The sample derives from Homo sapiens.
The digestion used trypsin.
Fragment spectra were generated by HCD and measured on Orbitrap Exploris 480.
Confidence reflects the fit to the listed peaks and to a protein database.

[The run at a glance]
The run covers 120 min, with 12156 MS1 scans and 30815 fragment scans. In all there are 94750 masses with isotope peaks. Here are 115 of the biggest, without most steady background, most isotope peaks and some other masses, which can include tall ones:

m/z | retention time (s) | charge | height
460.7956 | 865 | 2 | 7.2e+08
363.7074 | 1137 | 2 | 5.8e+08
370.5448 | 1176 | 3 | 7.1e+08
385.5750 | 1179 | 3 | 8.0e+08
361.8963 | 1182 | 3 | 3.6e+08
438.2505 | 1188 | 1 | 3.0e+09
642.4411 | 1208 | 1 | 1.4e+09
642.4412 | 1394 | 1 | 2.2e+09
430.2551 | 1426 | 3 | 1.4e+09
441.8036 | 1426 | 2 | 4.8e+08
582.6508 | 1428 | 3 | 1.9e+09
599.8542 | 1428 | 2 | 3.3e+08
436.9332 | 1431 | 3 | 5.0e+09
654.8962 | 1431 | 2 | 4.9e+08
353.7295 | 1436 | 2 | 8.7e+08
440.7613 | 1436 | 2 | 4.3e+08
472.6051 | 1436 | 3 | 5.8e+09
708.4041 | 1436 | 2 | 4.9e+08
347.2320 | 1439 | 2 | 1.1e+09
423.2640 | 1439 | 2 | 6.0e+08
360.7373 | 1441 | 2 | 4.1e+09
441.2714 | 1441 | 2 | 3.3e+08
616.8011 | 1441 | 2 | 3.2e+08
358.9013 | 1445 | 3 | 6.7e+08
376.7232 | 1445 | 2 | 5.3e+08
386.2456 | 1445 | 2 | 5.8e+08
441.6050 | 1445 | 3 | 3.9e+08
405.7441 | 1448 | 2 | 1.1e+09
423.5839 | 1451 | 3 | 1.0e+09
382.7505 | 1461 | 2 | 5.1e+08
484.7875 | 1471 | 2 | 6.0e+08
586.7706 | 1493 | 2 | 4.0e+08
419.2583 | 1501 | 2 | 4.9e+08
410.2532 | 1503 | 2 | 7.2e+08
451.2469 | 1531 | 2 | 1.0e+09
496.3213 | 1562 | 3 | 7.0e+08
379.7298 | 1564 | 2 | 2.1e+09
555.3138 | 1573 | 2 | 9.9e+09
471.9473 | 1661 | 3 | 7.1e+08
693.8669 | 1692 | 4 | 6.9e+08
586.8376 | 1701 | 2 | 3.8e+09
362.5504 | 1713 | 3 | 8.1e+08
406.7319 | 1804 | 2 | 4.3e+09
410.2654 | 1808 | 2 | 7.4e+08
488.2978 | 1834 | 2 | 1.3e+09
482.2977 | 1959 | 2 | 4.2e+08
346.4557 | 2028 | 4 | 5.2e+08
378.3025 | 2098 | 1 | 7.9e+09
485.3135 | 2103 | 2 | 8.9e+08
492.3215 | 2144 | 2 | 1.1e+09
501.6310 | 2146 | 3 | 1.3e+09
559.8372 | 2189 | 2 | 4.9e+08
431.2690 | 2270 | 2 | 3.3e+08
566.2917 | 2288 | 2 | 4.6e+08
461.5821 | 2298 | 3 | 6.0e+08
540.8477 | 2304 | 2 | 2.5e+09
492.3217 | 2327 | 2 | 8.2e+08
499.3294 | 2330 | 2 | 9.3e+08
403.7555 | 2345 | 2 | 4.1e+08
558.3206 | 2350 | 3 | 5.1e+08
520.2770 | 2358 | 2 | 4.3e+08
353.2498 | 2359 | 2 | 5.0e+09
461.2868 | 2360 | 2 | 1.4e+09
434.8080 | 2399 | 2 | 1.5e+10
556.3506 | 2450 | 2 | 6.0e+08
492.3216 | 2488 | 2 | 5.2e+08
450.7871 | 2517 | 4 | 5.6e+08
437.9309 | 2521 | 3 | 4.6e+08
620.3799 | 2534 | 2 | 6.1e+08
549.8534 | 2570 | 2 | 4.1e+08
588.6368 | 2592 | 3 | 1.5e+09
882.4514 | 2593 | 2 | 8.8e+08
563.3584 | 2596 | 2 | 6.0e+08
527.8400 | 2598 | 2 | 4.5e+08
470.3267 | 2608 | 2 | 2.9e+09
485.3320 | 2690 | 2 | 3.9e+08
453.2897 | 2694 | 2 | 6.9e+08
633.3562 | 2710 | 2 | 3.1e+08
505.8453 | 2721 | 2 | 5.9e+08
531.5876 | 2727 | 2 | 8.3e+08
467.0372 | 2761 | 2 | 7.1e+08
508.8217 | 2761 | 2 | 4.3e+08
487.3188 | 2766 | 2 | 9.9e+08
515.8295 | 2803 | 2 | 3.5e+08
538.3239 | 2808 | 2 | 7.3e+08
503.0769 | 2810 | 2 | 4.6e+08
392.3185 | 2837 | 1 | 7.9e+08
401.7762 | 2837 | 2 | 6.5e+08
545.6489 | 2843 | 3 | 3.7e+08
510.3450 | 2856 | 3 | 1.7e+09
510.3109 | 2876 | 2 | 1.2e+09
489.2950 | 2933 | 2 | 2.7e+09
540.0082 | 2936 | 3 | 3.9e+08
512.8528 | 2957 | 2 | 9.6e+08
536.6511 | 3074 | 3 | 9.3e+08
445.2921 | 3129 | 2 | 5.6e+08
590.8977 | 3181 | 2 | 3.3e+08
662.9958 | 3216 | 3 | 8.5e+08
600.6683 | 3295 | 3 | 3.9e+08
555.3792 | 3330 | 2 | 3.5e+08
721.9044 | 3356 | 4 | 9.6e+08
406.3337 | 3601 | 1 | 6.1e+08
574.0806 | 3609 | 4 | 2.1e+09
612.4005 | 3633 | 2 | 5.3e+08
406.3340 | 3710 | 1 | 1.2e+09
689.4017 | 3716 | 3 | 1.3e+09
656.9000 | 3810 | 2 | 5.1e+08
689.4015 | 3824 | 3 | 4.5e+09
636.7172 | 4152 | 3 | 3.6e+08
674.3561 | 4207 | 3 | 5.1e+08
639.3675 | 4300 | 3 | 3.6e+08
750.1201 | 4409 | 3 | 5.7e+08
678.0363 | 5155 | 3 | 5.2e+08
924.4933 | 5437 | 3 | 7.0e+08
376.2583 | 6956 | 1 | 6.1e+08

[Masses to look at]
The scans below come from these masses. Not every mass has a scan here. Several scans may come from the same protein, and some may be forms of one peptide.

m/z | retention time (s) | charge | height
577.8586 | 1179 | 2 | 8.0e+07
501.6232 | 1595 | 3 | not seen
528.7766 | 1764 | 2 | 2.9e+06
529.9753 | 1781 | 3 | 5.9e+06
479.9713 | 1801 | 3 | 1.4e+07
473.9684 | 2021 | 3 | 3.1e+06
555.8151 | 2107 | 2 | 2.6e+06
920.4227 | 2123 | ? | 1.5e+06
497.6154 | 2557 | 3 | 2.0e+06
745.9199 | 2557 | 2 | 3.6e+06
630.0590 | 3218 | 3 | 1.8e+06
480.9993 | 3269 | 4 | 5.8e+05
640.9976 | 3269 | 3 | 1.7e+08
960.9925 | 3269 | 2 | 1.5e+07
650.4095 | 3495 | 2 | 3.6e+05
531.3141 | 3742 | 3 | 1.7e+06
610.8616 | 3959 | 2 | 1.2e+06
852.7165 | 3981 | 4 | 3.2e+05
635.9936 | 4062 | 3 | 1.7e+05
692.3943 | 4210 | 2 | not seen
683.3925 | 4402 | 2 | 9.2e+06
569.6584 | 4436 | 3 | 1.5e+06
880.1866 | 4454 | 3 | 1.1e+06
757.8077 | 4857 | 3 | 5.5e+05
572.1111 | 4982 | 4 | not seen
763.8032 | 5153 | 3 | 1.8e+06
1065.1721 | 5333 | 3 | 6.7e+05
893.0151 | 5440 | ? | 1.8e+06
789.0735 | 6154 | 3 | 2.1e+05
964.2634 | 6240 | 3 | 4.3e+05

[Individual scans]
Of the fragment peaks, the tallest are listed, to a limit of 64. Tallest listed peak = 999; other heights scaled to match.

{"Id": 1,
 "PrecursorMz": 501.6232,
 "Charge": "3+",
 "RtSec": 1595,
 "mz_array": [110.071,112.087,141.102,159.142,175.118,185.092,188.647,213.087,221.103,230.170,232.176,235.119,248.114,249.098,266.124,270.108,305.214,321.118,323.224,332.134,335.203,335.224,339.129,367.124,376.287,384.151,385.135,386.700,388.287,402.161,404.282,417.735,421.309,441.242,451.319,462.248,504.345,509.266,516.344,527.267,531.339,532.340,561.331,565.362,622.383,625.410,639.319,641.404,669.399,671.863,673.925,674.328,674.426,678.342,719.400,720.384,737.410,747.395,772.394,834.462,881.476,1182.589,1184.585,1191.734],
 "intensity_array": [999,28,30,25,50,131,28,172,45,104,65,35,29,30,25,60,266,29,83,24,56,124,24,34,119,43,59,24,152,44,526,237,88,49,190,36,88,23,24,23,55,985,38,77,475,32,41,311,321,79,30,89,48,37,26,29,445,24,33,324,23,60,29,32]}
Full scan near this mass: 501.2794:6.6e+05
Matches: {"[TMTpro]-VQHPN[Deamidated]GNK[TMTpro]": "very high"}
Labelled peaks:
Imm-H	110.071
b2	532.340
b1	404.282
y3	622.383
y4	737.410
y5	834.462
b3	669.399
a3	641.404
intact tag	305.214
y5^2	417.735
y1	451.319
int(PN[Deamidated])	213.087
int(PN[Deamidated]-CO)	185.092
a1	376.287
a2	504.345
y2	565.362
int(PN[Deamidated]G)	270.108
b3^2	335.203
b5^2	441.242
int(PN[Deamidated]GN)	384.151
int(HP)	235.119
y4-NH3	720.384
y4-H2O	719.400
int(QH)	266.124
b5	881.476

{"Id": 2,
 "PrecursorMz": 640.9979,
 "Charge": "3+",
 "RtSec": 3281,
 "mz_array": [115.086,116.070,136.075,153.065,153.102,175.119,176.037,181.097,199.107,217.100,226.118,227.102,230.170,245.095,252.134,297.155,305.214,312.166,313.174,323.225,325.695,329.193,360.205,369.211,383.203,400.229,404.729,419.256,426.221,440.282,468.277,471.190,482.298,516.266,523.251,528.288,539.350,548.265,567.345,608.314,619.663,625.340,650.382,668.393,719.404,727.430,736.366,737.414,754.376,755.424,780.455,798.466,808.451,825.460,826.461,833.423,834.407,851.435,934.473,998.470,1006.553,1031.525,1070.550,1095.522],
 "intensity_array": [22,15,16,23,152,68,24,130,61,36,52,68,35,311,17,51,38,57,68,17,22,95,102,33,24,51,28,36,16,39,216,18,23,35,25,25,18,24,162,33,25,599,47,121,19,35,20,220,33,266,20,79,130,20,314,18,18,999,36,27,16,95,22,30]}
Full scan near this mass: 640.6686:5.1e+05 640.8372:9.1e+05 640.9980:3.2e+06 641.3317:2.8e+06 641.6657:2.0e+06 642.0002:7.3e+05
Matches: {"[TMTpro]-YVTSAPM[Oxidation]PEPQAPGR": "very high"}
Labelled peaks:
y8	851.435
y6	625.340
b5	826.461
int(PM[Oxidation])	245.095
b4	755.424
b4-H2O	737.414
b1	468.277
b2	567.345
b5-H2O	808.451
b3	668.393
y3	329.193
y10-CH4SO	1031.525
a5	798.466
y1	175.119
int(PE)	227.102
y6^2	313.174
int(PE-CO)	199.107
y3-NH3	312.166
int(PQ)	226.118
int(PQA)	297.155
y4	400.229
b3-H2O	650.382
a1	440.282
intact tag	305.214
int(PM[Oxidation]-CO)	217.100
y9-CH4SO	934.473
y10-CH4SO^2	516.266
a4	727.430
y7	754.376
y6-NH3	608.314
y10	1095.522
y9	998.470
int(PEPQA)	523.251
prec-CH4SO^3	619.663
y5	528.288
y10^2	548.265
y4-NH3	383.203
b7	1070.550
y7-H2O	736.366
y8-NH3	834.407
y8-H2O	833.423
a2	539.350
int(PM[Oxidation]PE)	471.190
y8^2	426.221
Imm-Y	136.075
b7-CH4SO	1006.553

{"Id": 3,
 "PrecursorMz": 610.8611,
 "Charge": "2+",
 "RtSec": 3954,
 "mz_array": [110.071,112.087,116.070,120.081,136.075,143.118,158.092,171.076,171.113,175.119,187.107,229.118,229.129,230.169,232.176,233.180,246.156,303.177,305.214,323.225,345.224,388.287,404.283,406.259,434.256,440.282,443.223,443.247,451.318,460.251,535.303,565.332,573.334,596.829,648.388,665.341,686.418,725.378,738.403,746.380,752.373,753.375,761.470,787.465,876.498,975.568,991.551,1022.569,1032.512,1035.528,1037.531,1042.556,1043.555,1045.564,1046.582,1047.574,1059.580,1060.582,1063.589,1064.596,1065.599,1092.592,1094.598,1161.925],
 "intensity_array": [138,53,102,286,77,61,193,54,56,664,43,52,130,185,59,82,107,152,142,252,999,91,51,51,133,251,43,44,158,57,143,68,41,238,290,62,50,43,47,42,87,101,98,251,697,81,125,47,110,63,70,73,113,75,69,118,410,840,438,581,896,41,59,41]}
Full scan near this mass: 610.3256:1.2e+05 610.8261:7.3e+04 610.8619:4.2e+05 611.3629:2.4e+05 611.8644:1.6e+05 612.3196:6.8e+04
Matches: {"[TMTpro]-ETLIDVAR": "very high"}
Labelled peaks:
y3	345.224
b5	876.498
y1	175.119
b3	648.388
y7	787.465
y1-NH3	158.092
b2	535.303
intact tag	305.214
b1	434.256
y2-NH3	229.129
y2	246.156
b4	761.470
b6	975.568
y4	460.251
Imm-R-NH3	112.087
a1	406.259
y6	686.418
int(TLID)	443.247
y4-NH3	443.223
y5	573.334

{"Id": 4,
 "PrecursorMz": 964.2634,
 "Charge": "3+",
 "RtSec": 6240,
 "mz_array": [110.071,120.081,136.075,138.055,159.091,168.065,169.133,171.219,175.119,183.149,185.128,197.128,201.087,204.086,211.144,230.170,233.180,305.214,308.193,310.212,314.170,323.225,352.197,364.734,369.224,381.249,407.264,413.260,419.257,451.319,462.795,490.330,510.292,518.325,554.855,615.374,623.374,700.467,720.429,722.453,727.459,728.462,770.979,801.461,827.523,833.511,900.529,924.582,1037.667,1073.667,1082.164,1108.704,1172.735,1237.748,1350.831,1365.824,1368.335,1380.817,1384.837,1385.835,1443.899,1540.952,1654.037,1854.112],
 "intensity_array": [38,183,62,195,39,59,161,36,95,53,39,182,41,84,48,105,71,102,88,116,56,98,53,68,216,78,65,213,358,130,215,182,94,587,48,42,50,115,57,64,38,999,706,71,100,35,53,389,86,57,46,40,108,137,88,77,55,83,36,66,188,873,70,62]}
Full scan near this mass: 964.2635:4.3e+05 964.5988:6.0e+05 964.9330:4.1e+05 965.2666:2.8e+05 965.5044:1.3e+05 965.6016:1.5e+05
Matches: none found

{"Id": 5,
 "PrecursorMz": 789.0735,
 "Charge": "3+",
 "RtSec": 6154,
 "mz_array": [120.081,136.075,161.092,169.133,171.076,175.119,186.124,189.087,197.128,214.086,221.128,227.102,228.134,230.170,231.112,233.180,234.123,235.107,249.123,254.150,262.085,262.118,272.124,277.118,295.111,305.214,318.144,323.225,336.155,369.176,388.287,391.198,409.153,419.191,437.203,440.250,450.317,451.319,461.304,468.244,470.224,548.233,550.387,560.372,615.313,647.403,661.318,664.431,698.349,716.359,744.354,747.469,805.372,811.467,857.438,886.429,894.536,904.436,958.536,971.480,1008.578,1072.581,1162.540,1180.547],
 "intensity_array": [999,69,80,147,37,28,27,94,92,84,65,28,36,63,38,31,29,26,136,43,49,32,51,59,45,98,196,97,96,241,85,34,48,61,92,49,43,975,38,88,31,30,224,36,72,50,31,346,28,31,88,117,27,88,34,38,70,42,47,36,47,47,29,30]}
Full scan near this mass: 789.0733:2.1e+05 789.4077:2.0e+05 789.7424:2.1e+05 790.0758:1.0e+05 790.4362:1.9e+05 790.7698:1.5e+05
Matches: {"TSFTPVGDVFELNFM[Oxidation]NVK[TMTpro]": "very high"}
Labelled peaks:
Imm-F	120.081
y1	451.319
y3	664.431
int(PVGD)	369.176
y2	550.387
b3-H2O	318.144
int(PV-CO)	169.133
int(FT)	249.123
y4-CH4SO	747.469
intact tag	305.214
b3	336.155
b2	189.087
int(PV)	197.128
b4	437.203
int(PVGDV)	468.244
y4	811.467
a2	161.092
b6-H2O	615.313
y5-CH4SO	894.536
int(FT-CO)	221.128
b4-H2O	419.191
int(FE)	277.118
int(VGD)	272.124
y3-NH3	647.403
int(M[Oxidation]N)	262.085
int(NFM[Oxidation])	409.153
y6-CH4SO	1008.578
y6	1072.581
y5	958.536
int(FM[Oxidation])	295.111
int(PVG)	254.150
b9	904.436
int(FT-H2O)	231.112
b9-H2O	886.429
b2-H2O	171.076
int(LN)	228.134
int(NF)	262.118
b11	1180.547
int(NF-CO)	234.123
b11-H2O	1162.540
b8	805.372
int(SF)	235.107

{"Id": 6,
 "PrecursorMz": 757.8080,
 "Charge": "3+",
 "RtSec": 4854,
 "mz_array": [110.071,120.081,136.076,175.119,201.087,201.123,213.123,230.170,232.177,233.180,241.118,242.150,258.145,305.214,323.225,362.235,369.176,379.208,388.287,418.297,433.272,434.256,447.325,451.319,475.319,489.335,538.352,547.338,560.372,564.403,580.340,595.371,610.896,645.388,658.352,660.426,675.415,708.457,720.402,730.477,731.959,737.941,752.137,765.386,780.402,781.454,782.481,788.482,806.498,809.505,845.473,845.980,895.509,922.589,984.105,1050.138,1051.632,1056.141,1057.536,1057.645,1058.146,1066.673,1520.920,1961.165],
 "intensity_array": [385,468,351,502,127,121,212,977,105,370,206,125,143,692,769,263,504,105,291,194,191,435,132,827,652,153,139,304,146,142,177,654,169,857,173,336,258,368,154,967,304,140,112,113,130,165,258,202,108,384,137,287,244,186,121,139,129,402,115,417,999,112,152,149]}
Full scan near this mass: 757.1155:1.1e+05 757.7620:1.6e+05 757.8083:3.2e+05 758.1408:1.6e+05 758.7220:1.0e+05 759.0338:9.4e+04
Matches: {"[TMTpro]-ELIQK[TMTpro]ELTIGSK[TMTpro]": "very high"}
Labelled peaks:
y1	451.319
intact tag	305.214
y3	595.371
b1	434.256
y5	809.505
y4	708.457
b3	660.426
b2	547.338
b7^2	731.959
b6^2	675.415
b8^2	782.481
b4	788.482
y6	922.589
b5^2	610.896
int(IGS)	258.145
y2	538.352
y7	1051.632
prec-NH3^3	752.137
y9^2	806.498

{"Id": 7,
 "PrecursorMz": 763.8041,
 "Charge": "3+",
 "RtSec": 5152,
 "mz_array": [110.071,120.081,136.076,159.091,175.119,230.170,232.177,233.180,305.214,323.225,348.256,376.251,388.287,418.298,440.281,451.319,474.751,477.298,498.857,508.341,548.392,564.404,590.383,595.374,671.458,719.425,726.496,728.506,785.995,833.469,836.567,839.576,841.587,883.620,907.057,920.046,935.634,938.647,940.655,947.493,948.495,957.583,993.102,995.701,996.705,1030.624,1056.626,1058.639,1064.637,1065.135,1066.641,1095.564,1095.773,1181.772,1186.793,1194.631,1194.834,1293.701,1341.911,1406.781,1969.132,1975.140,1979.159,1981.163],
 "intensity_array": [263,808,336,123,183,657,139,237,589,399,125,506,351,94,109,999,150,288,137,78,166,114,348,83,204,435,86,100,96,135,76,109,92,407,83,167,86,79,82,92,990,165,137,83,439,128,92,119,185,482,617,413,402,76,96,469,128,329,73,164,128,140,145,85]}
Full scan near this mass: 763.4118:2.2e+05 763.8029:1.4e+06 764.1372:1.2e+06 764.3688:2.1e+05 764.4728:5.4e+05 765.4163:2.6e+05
Matches: {"[TMTpro]-ATLENDFVVLK[TMTpro]K[TMTpro]": "very high"}
Labelled peaks:
y1	451.319
b6	948.495
Imm-F	120.081
intact tag	305.214
b1	376.251
b8	1194.631
y3	996.705
b4	719.425
b7	1095.564
y2	883.620
y4	1095.773
b3	590.383
b9	1293.701
b2	477.298
y6^2	671.458
b11^2	920.046
y4^2	548.392
y11^2	957.583
b10	1406.781
y3^2	498.857
b5	833.469
y5	1194.834
a1	348.256
y8^2	785.995
y10^2	907.057
y6	1341.911

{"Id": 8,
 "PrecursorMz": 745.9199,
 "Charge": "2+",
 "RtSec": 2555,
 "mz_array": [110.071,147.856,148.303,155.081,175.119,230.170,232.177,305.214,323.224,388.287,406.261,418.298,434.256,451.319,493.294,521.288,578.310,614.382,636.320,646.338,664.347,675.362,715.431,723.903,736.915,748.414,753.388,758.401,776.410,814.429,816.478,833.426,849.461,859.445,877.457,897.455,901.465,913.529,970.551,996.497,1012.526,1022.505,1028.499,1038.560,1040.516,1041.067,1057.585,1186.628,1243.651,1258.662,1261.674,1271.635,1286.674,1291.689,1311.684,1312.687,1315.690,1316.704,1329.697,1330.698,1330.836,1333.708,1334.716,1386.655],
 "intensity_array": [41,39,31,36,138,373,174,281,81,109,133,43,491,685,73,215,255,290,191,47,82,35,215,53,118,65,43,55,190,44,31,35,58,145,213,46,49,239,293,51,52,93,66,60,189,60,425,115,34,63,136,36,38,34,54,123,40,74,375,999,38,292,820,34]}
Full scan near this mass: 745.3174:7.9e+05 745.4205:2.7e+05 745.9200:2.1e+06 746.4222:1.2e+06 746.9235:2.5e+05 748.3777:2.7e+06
Matches: {"[TMTpro]-ESGPTTYK[TMTpro]": "very high"}
Labelled peaks:
y1	451.319
b1	434.256
y7	1057.585
y6	970.551
y2	614.382
intact tag	305.214
b3	578.310
y5	913.529
b2	521.288
y3	715.431
b6	877.457
b5	776.410
b7	1040.516
b6-H2O	859.445
a1	406.261
prec-H2O^2	736.915
b7-H2O	1022.505
a2	493.294
a5	748.414
a6	849.461
b5-H2O	758.401
a7	1012.526
int(GP)	155.081
b4	675.362
y4	816.478

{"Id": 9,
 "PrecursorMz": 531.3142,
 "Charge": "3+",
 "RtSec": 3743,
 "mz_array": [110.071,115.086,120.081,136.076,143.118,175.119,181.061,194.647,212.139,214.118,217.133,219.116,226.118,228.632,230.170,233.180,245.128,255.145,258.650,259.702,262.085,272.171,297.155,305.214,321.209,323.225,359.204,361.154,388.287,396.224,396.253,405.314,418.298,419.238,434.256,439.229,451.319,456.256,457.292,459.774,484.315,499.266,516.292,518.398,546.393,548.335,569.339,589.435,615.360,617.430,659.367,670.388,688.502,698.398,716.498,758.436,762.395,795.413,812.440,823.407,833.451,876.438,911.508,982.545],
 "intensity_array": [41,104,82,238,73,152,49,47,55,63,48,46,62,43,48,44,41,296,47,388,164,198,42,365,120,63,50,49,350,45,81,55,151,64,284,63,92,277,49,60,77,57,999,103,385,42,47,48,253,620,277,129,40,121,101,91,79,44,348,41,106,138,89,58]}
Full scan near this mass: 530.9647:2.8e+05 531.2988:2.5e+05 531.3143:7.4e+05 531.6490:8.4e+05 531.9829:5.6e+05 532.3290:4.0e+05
Matches: {"K[TMTpro]LAVNM[Oxidation]VPFPR": "very high"}
Labelled peaks:
y4	516.292
b3	617.430
b2	546.393
intact tag	305.214
y7-CH4SO	812.440
y2-NH3	255.145
y5	615.360
y2	272.171
int(NM[Oxidation])	262.085
y1	175.119
y7	876.438
y6-CH4SO	698.398
a2	518.398
b4	716.498
y8-CH4SO	911.508
Imm-F	120.081
y6	762.395
y3	419.238
int(VN)	214.118
y9-CH4SO	982.545
y4-NH3	499.266
a1	405.314
int(VNM[Oxidation])	361.154
a3	589.435
int(PF-CO)	217.133
y4^2	258.650
int(PF)	245.128
a4	688.502

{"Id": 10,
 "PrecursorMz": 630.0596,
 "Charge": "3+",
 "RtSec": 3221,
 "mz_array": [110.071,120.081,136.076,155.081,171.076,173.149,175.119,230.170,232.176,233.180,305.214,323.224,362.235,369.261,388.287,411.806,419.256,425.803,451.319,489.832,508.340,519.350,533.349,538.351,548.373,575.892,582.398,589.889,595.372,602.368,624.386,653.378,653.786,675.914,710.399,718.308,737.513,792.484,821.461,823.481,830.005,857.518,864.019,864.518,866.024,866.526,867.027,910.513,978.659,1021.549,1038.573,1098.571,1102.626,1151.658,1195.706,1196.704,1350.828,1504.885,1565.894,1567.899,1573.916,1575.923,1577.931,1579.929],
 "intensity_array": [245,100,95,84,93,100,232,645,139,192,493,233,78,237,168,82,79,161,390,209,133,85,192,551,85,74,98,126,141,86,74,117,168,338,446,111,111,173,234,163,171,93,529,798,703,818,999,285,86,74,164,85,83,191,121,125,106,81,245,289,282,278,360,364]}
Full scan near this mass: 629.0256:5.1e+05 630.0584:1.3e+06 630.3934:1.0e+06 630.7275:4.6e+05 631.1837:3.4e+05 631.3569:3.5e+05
Matches: {"[TMTpro]-K[TMTpro]IQSLGDSK[TMTpro]": "very high"}
Labelled peaks:
y2	538.351
intact tag	305.214
y4	710.399
y1	451.319
b7^2	675.914
y6	910.513
b1^2	369.261
b3^2	489.832
b4^2	533.349
y8	1151.658
y7	1038.573
y5	823.481
b2^2	425.803
b5^2	589.889
y3	653.378
b1	737.513
b7	1350.828
b3	978.659
y7-NH3	1021.549
prec-NH3^3	624.386

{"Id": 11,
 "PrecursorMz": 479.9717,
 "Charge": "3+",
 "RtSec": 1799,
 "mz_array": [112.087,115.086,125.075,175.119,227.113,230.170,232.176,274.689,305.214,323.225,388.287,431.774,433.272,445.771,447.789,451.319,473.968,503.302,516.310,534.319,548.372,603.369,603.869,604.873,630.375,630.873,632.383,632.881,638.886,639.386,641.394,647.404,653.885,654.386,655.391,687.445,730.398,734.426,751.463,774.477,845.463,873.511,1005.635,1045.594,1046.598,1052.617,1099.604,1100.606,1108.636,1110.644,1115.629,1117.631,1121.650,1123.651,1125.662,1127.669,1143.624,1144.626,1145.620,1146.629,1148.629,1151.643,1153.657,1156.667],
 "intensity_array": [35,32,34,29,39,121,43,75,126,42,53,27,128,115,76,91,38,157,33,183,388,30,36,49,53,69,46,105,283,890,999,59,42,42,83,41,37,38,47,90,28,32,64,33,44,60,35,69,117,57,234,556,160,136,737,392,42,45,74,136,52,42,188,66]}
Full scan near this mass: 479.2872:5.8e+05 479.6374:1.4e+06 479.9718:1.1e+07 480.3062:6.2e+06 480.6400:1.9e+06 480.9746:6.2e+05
Matches: {"[TMTpro]-QTISRPK[TMTpro]": "very high"}
Labelled peaks:
y2	548.372
b2	534.319
b1	433.272
intact tag	305.214
b5^2	445.771
y1	451.319
y4-NH3	774.477
y2^2	274.689
y6	1005.635
b3	647.404
b3-NH3	630.375
y3-NH3	687.445
prec-H2O^3	473.968
Imm-R-NH3	112.087
b2-H2O	516.310
b5-NH3	873.511

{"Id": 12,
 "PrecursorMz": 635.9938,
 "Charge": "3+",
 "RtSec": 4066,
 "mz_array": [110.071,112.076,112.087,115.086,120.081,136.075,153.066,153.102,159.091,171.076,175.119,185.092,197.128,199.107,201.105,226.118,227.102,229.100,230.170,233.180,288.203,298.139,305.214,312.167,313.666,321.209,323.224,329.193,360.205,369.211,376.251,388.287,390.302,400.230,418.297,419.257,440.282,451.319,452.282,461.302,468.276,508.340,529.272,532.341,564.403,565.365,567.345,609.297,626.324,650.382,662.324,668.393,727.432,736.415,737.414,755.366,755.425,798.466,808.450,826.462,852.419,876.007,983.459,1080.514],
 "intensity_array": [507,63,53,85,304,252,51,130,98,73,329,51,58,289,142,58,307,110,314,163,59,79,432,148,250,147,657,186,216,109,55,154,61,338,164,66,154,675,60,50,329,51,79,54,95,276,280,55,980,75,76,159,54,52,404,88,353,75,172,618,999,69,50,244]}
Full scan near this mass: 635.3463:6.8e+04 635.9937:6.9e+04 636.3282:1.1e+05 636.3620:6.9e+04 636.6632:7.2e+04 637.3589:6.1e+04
Against scan 2, this peptide measures about 15.01 Da lighter. The peaks in common include that scan's b1, b2, b3, b4, b5, y1, y3 and y4. Moved by the same mass: that scan's y9 to 983.459, y10 to 1080.514.
Matches: {"[TMTpro]-YVTSAPMPEPQ[Deamidated]APGR": "very high"}
Labelled peaks:
y8	852.419
y6	626.324
b5	826.462
intact tag	305.214
b4-H2O	737.414
b4	755.425
y4	400.230
y1	175.119
b1	468.276
int(PE)	227.102
int(PE-CO)	199.107
b2	567.345
Imm-Y	136.075
y6^2	313.666
y10	1080.514
y3	329.193
b5-H2O	808.450
b3	668.393
a1	440.282
y3-NH3	312.167
int(PM-CO)	201.105
int(PM)	229.100
y7	755.366
y5	529.272
int(PQ[Deamidated]A)	298.139
a5	798.466
b3-H2O	650.382
int(APG)	226.118
y6-NH3	609.297
a4	727.432
Imm-R-NH3	112.087
y9	983.459

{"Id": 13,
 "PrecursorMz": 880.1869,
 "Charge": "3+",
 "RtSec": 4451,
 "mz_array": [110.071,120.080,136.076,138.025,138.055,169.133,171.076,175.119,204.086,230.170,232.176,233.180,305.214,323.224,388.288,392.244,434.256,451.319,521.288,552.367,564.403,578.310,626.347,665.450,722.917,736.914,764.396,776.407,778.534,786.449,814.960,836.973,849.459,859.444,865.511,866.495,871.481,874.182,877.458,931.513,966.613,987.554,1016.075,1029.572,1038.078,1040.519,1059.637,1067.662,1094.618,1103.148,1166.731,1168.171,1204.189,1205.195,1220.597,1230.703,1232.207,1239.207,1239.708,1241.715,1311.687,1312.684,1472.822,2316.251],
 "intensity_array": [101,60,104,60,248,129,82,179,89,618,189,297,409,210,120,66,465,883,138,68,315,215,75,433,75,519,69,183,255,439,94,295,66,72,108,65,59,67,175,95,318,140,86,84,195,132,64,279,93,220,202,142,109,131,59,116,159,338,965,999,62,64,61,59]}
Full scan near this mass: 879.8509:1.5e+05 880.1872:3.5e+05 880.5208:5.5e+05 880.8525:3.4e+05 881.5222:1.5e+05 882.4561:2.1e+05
Relative to scan 8, the neutral mass is about 1147.71 Da heavier. The peaks in common include that scan's b1, b2, b3, b5, b6, b7 and y1.
Matches: {"[TMTpro]-ESGPTTYK[TMTpro]VTSTLTIK[TMTpro]": "very high"}
Labelled peaks:
y1	451.319
b8^2	736.914
b1	434.256
b9^2	786.449
y3	665.450
intact tag	305.214
y6	966.613
y2	564.403
b10^2	836.973
y7	1067.662
y4	778.534
y15^2	1103.148
b3	578.310
y8	1166.731
b14^2	1038.078
b5	776.407
b6	877.458
b13^2	987.554
b2	521.288
b7	1040.519
Imm-Y	136.076
b15^2	1094.618
b14-NH3^2	1029.572
b6-H2O	859.444
prec-H2O^3	874.182
a6	849.459
y14^2	1059.637
b8	1472.822
b11-H2O^2	871.481

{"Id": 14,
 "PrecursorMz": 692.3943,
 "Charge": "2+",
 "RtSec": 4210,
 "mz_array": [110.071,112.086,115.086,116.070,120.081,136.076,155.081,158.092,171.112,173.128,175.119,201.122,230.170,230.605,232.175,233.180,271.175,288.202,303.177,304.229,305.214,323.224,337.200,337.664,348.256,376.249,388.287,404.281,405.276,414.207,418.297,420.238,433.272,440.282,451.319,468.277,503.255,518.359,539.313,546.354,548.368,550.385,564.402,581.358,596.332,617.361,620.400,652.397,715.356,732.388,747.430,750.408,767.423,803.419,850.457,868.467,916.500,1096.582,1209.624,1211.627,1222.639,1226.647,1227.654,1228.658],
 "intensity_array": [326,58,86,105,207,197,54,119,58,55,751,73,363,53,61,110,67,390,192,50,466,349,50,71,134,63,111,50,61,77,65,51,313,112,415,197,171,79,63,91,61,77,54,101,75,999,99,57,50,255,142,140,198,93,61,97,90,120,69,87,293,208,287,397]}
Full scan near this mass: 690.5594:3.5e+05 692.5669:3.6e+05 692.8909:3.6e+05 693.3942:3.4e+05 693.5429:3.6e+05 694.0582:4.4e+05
Matches: {"[TMTpro]-YIAN[Deamidated]TVELR": "very high"}
Labelled peaks:
y5	617.361
y1	175.119
intact tag	305.214
y2	288.202
y6	732.388
b4	767.423
b1	468.277
Imm-Y	136.076
b7	1096.582
y1-NH3	158.092
a1	440.282
b2	581.358
b5	868.467
y7	803.419
y8	916.500
y2-NH3	271.175
b5-H2O	850.457
Imm-R-NH3	112.086
b3	652.397
y6-NH3	715.356

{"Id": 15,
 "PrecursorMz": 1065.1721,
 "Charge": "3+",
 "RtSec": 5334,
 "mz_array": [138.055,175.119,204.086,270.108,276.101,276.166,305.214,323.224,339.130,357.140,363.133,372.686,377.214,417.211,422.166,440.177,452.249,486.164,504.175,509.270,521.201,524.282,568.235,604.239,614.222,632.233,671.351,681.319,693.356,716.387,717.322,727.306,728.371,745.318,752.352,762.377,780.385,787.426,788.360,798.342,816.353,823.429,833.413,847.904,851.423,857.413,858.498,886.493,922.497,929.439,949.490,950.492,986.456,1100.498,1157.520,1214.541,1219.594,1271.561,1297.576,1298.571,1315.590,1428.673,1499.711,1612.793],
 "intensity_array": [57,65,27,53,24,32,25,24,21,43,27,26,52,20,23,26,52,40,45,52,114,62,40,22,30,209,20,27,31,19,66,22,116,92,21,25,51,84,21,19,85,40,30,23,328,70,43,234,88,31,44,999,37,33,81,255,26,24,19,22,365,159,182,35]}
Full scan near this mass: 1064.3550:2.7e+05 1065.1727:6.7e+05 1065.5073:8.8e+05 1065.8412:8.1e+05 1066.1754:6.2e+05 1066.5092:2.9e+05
Matches: {"[TMTpro]-M[Oxidation]GPSSAVPGDSM[Oxidation]QLAITGGNEEGFFTTR": "very high"}
Labelled peaks:
b7	950.492
y12	1315.590
b6	851.423
y11	1214.541
b7-CH4SO	886.493
int(PGDSM[Oxidation]Q)	632.233
y14	1499.711
y13	1428.673
y6	728.371
a7	922.497
b6-CH4SO	787.426
y10	1157.520
y7	857.413
y1	175.119
y4	524.282
int(PGD)	270.108
b2	509.270
y3	377.214
b1	452.249
b5	780.385
int(PGDSM[Oxidation])	504.175
int(PGDS)	357.140
a6	823.429
y8	986.456
y15	1612.793
y9	1100.498
y2	276.166
b4	693.356
b6-H2O	833.413
int(SM[Oxidation]Q)	363.133
b10	1219.594
b5-H2O	762.377
intact tag	305.214
int(M[Oxidation]Q)	276.101
y12-NH3	1298.571
y5	671.351
b5-CH4SO	716.387
y12-H2O	1297.576

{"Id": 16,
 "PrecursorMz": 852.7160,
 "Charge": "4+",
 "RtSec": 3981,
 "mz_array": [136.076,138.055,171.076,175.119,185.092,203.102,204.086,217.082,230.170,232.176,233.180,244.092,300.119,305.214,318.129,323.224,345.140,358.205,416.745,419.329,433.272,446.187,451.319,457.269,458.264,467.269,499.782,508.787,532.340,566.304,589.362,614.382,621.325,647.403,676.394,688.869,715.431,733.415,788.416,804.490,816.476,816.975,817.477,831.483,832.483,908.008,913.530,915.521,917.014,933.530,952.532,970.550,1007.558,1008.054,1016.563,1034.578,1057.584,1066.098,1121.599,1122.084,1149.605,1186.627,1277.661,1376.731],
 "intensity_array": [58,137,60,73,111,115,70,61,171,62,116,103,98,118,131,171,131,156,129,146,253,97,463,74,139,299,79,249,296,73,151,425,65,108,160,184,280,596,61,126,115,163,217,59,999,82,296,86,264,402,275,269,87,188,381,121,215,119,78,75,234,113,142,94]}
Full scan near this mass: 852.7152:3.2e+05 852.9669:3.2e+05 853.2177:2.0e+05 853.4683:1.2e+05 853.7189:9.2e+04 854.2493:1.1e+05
Compared with scan 8, the neutral mass is about 1917.01 Da heavier. Shared peaks include that scan's y1, y2, y3, y4, y5, y6 and y7.
Matches: {"[TMTpro]-QVGSGVTTDQVQAE[Methyl]AK[TMTpro]ESGPTTYK[TMTpro]": "moderate", "[TMTpro]-QVGSGVTTDQVQAEAK[TMTpro]E[Methyl]SGPTTYK[TMTpro]": "very low"}
The doubt is over which residue is modified.
Labelled peaks for the leading candidate:
b6	832.483
b5	733.415
y1	451.319
y2	614.382
b7	933.530
y13^2	1016.563
y5	913.530
b2	532.340
y3	715.431
y12^2	952.532
y6	970.550
y11^2	917.014
b1	433.272
b9	1149.605
y7	1057.584
y13-NH3^2	1008.054
b4	676.394
b3	589.362
b10	1277.661
int(TTD)	318.129
int(TDQ)	345.140
a6	804.490
b8	1034.578
y14^2	1066.098
intact tag	305.214
int(TT)	203.102
y4	816.476
y8	1186.627
int(TT-H2O)	185.092
int(E[Methyl]AK[TMTpro])	647.403
int(DQ)	244.092
int(TTD-H2O)	300.119
int(TTDQ)	446.187
b11	1376.731
y13-H2O^2	1007.558
b7-H2O	915.521
y11-H2O^2	908.008
y5^2	457.269
int(TD)	217.082
Imm-Y	136.076

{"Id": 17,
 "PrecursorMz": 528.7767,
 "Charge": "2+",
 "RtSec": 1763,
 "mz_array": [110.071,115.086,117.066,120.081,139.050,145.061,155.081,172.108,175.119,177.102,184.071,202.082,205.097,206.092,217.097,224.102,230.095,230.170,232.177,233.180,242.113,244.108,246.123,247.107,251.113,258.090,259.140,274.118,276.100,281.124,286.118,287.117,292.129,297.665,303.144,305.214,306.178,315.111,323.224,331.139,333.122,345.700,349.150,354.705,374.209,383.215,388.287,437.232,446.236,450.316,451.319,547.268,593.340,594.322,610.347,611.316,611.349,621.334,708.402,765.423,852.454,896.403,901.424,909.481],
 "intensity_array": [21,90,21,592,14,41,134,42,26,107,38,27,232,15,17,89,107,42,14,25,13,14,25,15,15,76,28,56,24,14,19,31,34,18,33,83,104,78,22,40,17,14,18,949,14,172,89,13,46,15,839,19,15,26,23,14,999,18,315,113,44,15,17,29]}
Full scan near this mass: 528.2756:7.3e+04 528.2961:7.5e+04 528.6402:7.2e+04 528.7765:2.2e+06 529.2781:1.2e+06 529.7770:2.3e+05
Matches: {"FGSGPC[Carbamidomethyl]K[TMTpro]": "very high"}
Labelled peaks:
y2	611.349
y1	451.319
Imm-F	120.081
y3	708.402
b2	205.097
y4^2	383.215
int(GP)	155.081
y4	765.423
a2	177.102
int(PC[Carbamidomethyl]-CO)	230.095
int(SGP-H2O)	224.102
intact tag	305.214
int(GPC[Carbamidomethyl])	315.111
int(PC[Carbamidomethyl])	258.090
b3-H2O	274.118
y6-H2O^2	446.236
y5	852.454
int(GS)	145.061
b4-H2O	331.139
int(GSG-H2O)	184.071
b3	292.129
y6	909.481
int(GSG)	202.082
y2-NH3	594.322
int(GS-CO)	117.066
b4	349.150
y2-H2O	593.340
int(SGP)	242.113

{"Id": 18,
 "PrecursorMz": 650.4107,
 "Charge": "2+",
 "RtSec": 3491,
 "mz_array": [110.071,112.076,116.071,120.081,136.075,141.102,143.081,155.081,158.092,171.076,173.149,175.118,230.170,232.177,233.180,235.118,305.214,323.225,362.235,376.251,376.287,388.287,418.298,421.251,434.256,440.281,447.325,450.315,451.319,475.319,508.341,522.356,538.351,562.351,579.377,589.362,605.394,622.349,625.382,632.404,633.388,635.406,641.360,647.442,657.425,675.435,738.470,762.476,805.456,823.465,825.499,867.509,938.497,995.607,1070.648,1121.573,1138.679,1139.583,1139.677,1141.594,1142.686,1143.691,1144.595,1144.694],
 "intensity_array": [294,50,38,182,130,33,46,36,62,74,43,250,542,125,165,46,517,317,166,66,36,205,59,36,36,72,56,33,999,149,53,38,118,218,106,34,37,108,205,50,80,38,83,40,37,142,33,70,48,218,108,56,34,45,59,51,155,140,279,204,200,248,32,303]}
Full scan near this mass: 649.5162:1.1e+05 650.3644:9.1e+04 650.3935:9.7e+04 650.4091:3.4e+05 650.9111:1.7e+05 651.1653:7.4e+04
Matches: {"[TMTpro]-GISISSK[TMTpro]": "low", "[TMTpro]-GISLSSK[TMTpro]": "low"}
The I/L forms fit the peaks equally well.
Labelled peaks for the leading candidate:
y1	451.319
intact tag	305.214
b3	562.351
y3	625.382
b1	362.235
b2	475.319
b4	675.435
y2	538.351
y5	825.499
a2	447.325
a4	647.442
b4-H2O	657.425
y4	738.470

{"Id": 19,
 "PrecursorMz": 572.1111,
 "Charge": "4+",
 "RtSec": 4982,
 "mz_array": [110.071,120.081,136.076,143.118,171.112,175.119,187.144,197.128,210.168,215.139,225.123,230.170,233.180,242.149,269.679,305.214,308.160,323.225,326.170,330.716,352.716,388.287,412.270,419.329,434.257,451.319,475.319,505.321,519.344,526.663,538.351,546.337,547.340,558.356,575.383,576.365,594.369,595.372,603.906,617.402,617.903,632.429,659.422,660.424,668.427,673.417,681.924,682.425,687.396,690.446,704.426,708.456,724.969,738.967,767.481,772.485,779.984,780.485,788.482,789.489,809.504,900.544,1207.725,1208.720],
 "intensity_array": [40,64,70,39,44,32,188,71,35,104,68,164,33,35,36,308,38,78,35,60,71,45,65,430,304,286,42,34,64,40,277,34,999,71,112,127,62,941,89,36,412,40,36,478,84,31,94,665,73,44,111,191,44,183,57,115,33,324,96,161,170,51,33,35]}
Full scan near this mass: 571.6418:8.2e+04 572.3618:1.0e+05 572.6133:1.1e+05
Against scan 6, this peptide measures about 14.01 Da heavier. Recurring here: scan 6's b2, b3, b4, y1, y2, y3, y4 and y5. Shifted by that mass, divided by the ion's charge: that scan's b6^2 to 682.425, b7^2 to 738.967, b8^2 to 789.489.
Matches: {"[TMTpro]-ELIQK[TMTpro]E[Methyl]LTIGSK[TMTpro]": "high"}
Labelled peaks:
b2	547.340
y3	595.372
b6^2	682.425
b3	660.424
b8-H2O^2	780.485
intact tag	305.214
b1	434.257
y1	451.319
y2	538.351
y4	708.456
int(LT-CO)	187.144
b7^2	738.967
y5	809.504
b8^2	789.489
int(K[TMTpro]E[Methyl])	576.365
int(QK[TMTpro]E[Methyl])	704.426
int(LT)	215.139
b4	788.482
int(K[TMTpro]E[Methyl]-H2O)	558.356
int(LT-H2O)	197.128
a2	519.344
y4-H2O	690.446
int(IG)	171.112
a3	632.429
int(IG-CO)	143.118
y2^2	269.679
int(IQ)	242.149
b6-H2O^2	673.417

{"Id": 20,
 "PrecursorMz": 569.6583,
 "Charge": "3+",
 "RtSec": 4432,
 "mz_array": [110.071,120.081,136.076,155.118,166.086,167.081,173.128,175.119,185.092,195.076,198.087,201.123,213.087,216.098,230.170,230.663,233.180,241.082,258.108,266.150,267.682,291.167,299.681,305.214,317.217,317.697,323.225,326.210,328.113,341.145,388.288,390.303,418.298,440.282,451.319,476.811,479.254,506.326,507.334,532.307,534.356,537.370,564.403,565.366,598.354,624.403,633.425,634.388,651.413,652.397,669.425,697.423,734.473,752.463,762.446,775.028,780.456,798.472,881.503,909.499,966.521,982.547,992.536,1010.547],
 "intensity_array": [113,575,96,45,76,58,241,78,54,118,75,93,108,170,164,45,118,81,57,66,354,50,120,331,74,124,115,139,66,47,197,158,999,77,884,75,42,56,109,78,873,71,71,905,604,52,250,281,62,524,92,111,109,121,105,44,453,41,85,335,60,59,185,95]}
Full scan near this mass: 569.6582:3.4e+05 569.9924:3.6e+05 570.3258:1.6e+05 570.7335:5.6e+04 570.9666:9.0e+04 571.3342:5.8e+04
Matches: {"[TMTpro]-LFSQETVM[Oxidation]K[TMTpro]": "very high"}
Labelled peaks:
b1	418.298
b2	565.366
y1	451.319
y2-CH4SO	534.356
y2	598.354
Imm-F	120.081
b3	652.397
b4	780.456
y2-CH4SO^2	267.682
b5	909.499
intact tag	305.214
b3-H2O	634.388
y3-CH4SO	633.425
int(TV-CO)	173.128
b6-H2O	992.536
int(SQ)	216.098
a1	390.303
a4	752.463
y2^2	299.681
y3	697.423
y4-CH4SO	734.473
b4-H2O	762.446
b6	1010.547
int(TV)	201.123
a5	881.503
int(SQ-H2O)	198.087
a2	537.370
a6	982.547
int(QE)	258.108
a3	624.403
y2-NH3^2	291.167
y4	798.472

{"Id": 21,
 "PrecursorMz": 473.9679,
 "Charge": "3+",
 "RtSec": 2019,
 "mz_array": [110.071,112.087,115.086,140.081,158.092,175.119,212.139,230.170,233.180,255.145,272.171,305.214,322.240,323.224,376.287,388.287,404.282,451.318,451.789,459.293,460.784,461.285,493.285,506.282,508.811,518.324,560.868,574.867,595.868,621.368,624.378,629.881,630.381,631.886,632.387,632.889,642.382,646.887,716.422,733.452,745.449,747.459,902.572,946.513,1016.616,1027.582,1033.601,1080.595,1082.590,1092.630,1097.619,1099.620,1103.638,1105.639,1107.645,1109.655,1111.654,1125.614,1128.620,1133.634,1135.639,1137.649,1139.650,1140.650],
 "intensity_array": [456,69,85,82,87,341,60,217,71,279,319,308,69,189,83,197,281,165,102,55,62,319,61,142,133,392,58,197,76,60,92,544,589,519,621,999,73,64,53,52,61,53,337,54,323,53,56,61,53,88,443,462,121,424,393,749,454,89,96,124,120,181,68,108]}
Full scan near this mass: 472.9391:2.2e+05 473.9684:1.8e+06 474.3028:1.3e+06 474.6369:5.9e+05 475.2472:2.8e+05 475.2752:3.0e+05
Matches: {"[TMTpro]-VNPTK[TMTpro]PR": "very high"}
Labelled peaks:
b2	518.324
y1	175.119
y5	902.572
y6	1016.616
y2	272.171
intact tag	305.214
b1	404.282
y2-NH3	255.145
b5^2	574.867
y6^2	508.811
y5^2	451.789
y1-NH3	158.092
a1	376.287
Imm-R-NH3	112.087
int(NPTK[TMTpro])	745.449
b4	716.422

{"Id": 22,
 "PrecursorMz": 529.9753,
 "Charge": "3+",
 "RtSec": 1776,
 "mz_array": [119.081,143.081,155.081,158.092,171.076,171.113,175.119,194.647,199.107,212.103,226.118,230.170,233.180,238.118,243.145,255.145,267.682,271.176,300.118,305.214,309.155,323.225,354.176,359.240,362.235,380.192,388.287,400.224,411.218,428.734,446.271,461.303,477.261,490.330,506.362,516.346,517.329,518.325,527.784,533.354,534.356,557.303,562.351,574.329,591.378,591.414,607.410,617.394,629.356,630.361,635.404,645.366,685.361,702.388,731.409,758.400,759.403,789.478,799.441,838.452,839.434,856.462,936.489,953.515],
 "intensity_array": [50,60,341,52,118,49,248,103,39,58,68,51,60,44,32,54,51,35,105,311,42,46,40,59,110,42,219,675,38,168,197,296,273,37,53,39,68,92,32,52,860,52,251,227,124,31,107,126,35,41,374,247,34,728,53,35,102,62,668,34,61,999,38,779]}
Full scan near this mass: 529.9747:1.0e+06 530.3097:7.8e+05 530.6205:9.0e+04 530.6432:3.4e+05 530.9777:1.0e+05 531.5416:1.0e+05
Matches: {"TK[TMTpro]TPGPGAQSALR": "very high"}
Labelled peaks:
y9	856.462
b2	534.356
y10	953.515
y7	702.388
y8^2	400.224
y8	799.441
b3	635.404
int(PG)	155.081
intact tag	305.214
y10^2	477.261
y1	175.119
y6	645.366
y5	574.329
y4	446.271
y9^2	428.734
b3-H2O	617.394
a3	607.410
int(PGA)	226.118
b2-NH3	517.329
b5	789.478
y9-NH3	839.434
y3	359.240
int(GPG)	212.103
a2	506.362
y5-NH3	557.303
y1-NH3	158.092
b2^2	267.682
int(TP-CO)	171.113
int(PGPG)	309.155
int(PGPGA)	380.192
int(PGAQ)	354.176
int(TP)	199.107
b2-H2O	516.346
y10-NH3	936.489
y2-NH3	271.176
y7-NH3	685.361
y9-H2O	838.452
y11^2	527.784

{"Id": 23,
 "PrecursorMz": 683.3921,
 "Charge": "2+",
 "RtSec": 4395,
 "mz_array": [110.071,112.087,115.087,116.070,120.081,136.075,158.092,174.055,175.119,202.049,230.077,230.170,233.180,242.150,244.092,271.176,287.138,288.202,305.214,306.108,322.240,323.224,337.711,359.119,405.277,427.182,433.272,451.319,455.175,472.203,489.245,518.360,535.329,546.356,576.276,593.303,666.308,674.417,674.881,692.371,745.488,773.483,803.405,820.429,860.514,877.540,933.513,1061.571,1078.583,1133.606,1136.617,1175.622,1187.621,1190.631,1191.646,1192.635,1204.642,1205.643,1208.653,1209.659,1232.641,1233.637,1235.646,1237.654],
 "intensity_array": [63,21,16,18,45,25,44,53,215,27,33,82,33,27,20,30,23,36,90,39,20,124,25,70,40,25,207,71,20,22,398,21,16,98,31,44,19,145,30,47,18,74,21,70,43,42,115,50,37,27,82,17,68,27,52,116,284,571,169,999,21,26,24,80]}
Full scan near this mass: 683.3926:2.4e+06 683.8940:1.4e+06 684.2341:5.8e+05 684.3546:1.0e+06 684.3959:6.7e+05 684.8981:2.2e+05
Matches: {"[TMTpro]-QIQVSW[Dioxidation]LR": "high"}
Labelled peaks:
y3-NH3	489.245
y1	175.119
b1	433.272
b3	674.417
y7	933.513
b2	546.356
intact tag	305.214
b4	773.483
y6	820.429
y5	692.371
y1-NH3	158.092
y4	593.303
b5	860.514
a1	405.277
b6	1078.583
y2	288.202
y4-NH3	576.276
prec-NH3^2	674.881
y2-NH3	271.176
a2	518.360
y6-NH3	803.405
Imm-R-NH3	112.087
a4	745.488

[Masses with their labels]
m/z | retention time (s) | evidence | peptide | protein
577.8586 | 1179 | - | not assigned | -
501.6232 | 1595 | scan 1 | [TMTpro]-VQHPN[Deamidated]GNK[TMTpro] | IGHM (or a close relative)
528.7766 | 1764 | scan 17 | FGSGPC[Carbamidomethyl]K[TMTpro] | APMAP
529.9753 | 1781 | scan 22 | TK[TMTpro]TPGPGAQSALR | RPS14
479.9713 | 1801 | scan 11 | [TMTpro]-QTISRPK[TMTpro] | IGHM (or a close relative)
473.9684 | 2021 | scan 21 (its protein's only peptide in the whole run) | [TMTpro]-VNPTK[TMTpro]PR | SELENOH (rests on one peptide)
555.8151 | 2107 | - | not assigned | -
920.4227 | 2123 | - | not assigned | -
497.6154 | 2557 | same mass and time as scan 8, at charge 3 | [TMTpro]-ESGPTTYK[TMTpro] | IGHM (or a close relative)
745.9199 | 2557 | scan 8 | [TMTpro]-ESGPTTYK[TMTpro] | IGHM (or a close relative)
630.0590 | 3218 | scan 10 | [TMTpro]-K[TMTpro]IQSLGDSK[TMTpro] | AARS1
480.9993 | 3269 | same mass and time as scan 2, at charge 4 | [TMTpro]-YVTSAPM[Oxidation]PEPQAPGR | IGHM (or a close relative)
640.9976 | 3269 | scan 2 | [TMTpro]-YVTSAPM[Oxidation]PEPQAPGR | IGHM (or a close relative)
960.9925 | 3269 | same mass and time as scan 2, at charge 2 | [TMTpro]-YVTSAPM[Oxidation]PEPQAPGR | IGHM (or a close relative)
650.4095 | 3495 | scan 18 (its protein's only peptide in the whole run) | [TMTpro]-GISISSK[TMTpro] (I or L uncertain) | SPART (or a close relative) (rests on one peptide)
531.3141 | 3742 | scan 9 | K[TMTpro]LAVNM[Oxidation]VPFPR | TUBB4B (or a close relative)
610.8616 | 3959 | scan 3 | [TMTpro]-ETLIDVAR | CCT6A
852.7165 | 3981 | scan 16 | [TMTpro]-QVGSGVTTDQVQAE[Methyl]AK[TMTpro]ESGPTTYK[TMTpro] (site uncertain) | IGHM (or a close relative)
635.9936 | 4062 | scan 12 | [TMTpro]-YVTSAPMPEPQ[Deamidated]APGR | IGHM (or a close relative)
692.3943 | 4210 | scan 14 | [TMTpro]-YIAN[Deamidated]TVELR | RPN2
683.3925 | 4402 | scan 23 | [TMTpro]-QIQVSW[Dioxidation]LR | IGHM
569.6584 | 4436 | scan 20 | [TMTpro]-LFSQETVM[Oxidation]K[TMTpro] | APMAP
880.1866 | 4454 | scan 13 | [TMTpro]-ESGPTTYK[TMTpro]VTSTLTIK[TMTpro] | IGHM (or a close relative)
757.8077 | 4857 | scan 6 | [TMTpro]-ELIQK[TMTpro]ELTIGSK[TMTpro] | S100A6
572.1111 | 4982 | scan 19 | [TMTpro]-ELIQK[TMTpro]E[Methyl]LTIGSK[TMTpro] | S100A6
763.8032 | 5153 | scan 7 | [TMTpro]-ATLENDFVVLK[TMTpro]K[TMTpro] | KRT78 (or a close relative), a contaminant
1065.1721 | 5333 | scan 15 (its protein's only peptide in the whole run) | [TMTpro]-M[Oxidation]GPSSAVPGDSM[Oxidation]QLAITGGNEEGFFTTR | FBLN1 (rests on one peptide)
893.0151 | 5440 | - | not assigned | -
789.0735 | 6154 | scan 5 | TSFTPVGDVFELNFM[Oxidation]NVK[TMTpro] | RPN2
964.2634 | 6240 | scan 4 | not assigned | -

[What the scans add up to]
- Scans 1, 2, 8, 11, 12, 13, 16 and 23: 7 peptides of Immunoglobulin heavy constant mu (IGHM, P01871). These scans cover residues 90-97, 143-150, 154-185, 316-322 and 377-391 of its 474 residues. 6 of the peptides could also come from a close relative.
- Scans 5 and 14: 2 peptides of Dolichyl-diphosphooligosaccharide--protein glycosyltransferase subunit 2 (RPN2, P04844). These scans cover residues 323-340 and 358-366 of its 631 residues.
- Scans 17 and 20: 2 peptides of Adipocyte plasma membrane-associated protein (APMAP, Q9HDC9). These scans cover residues 135-141 and 348-356 of its 416 residues.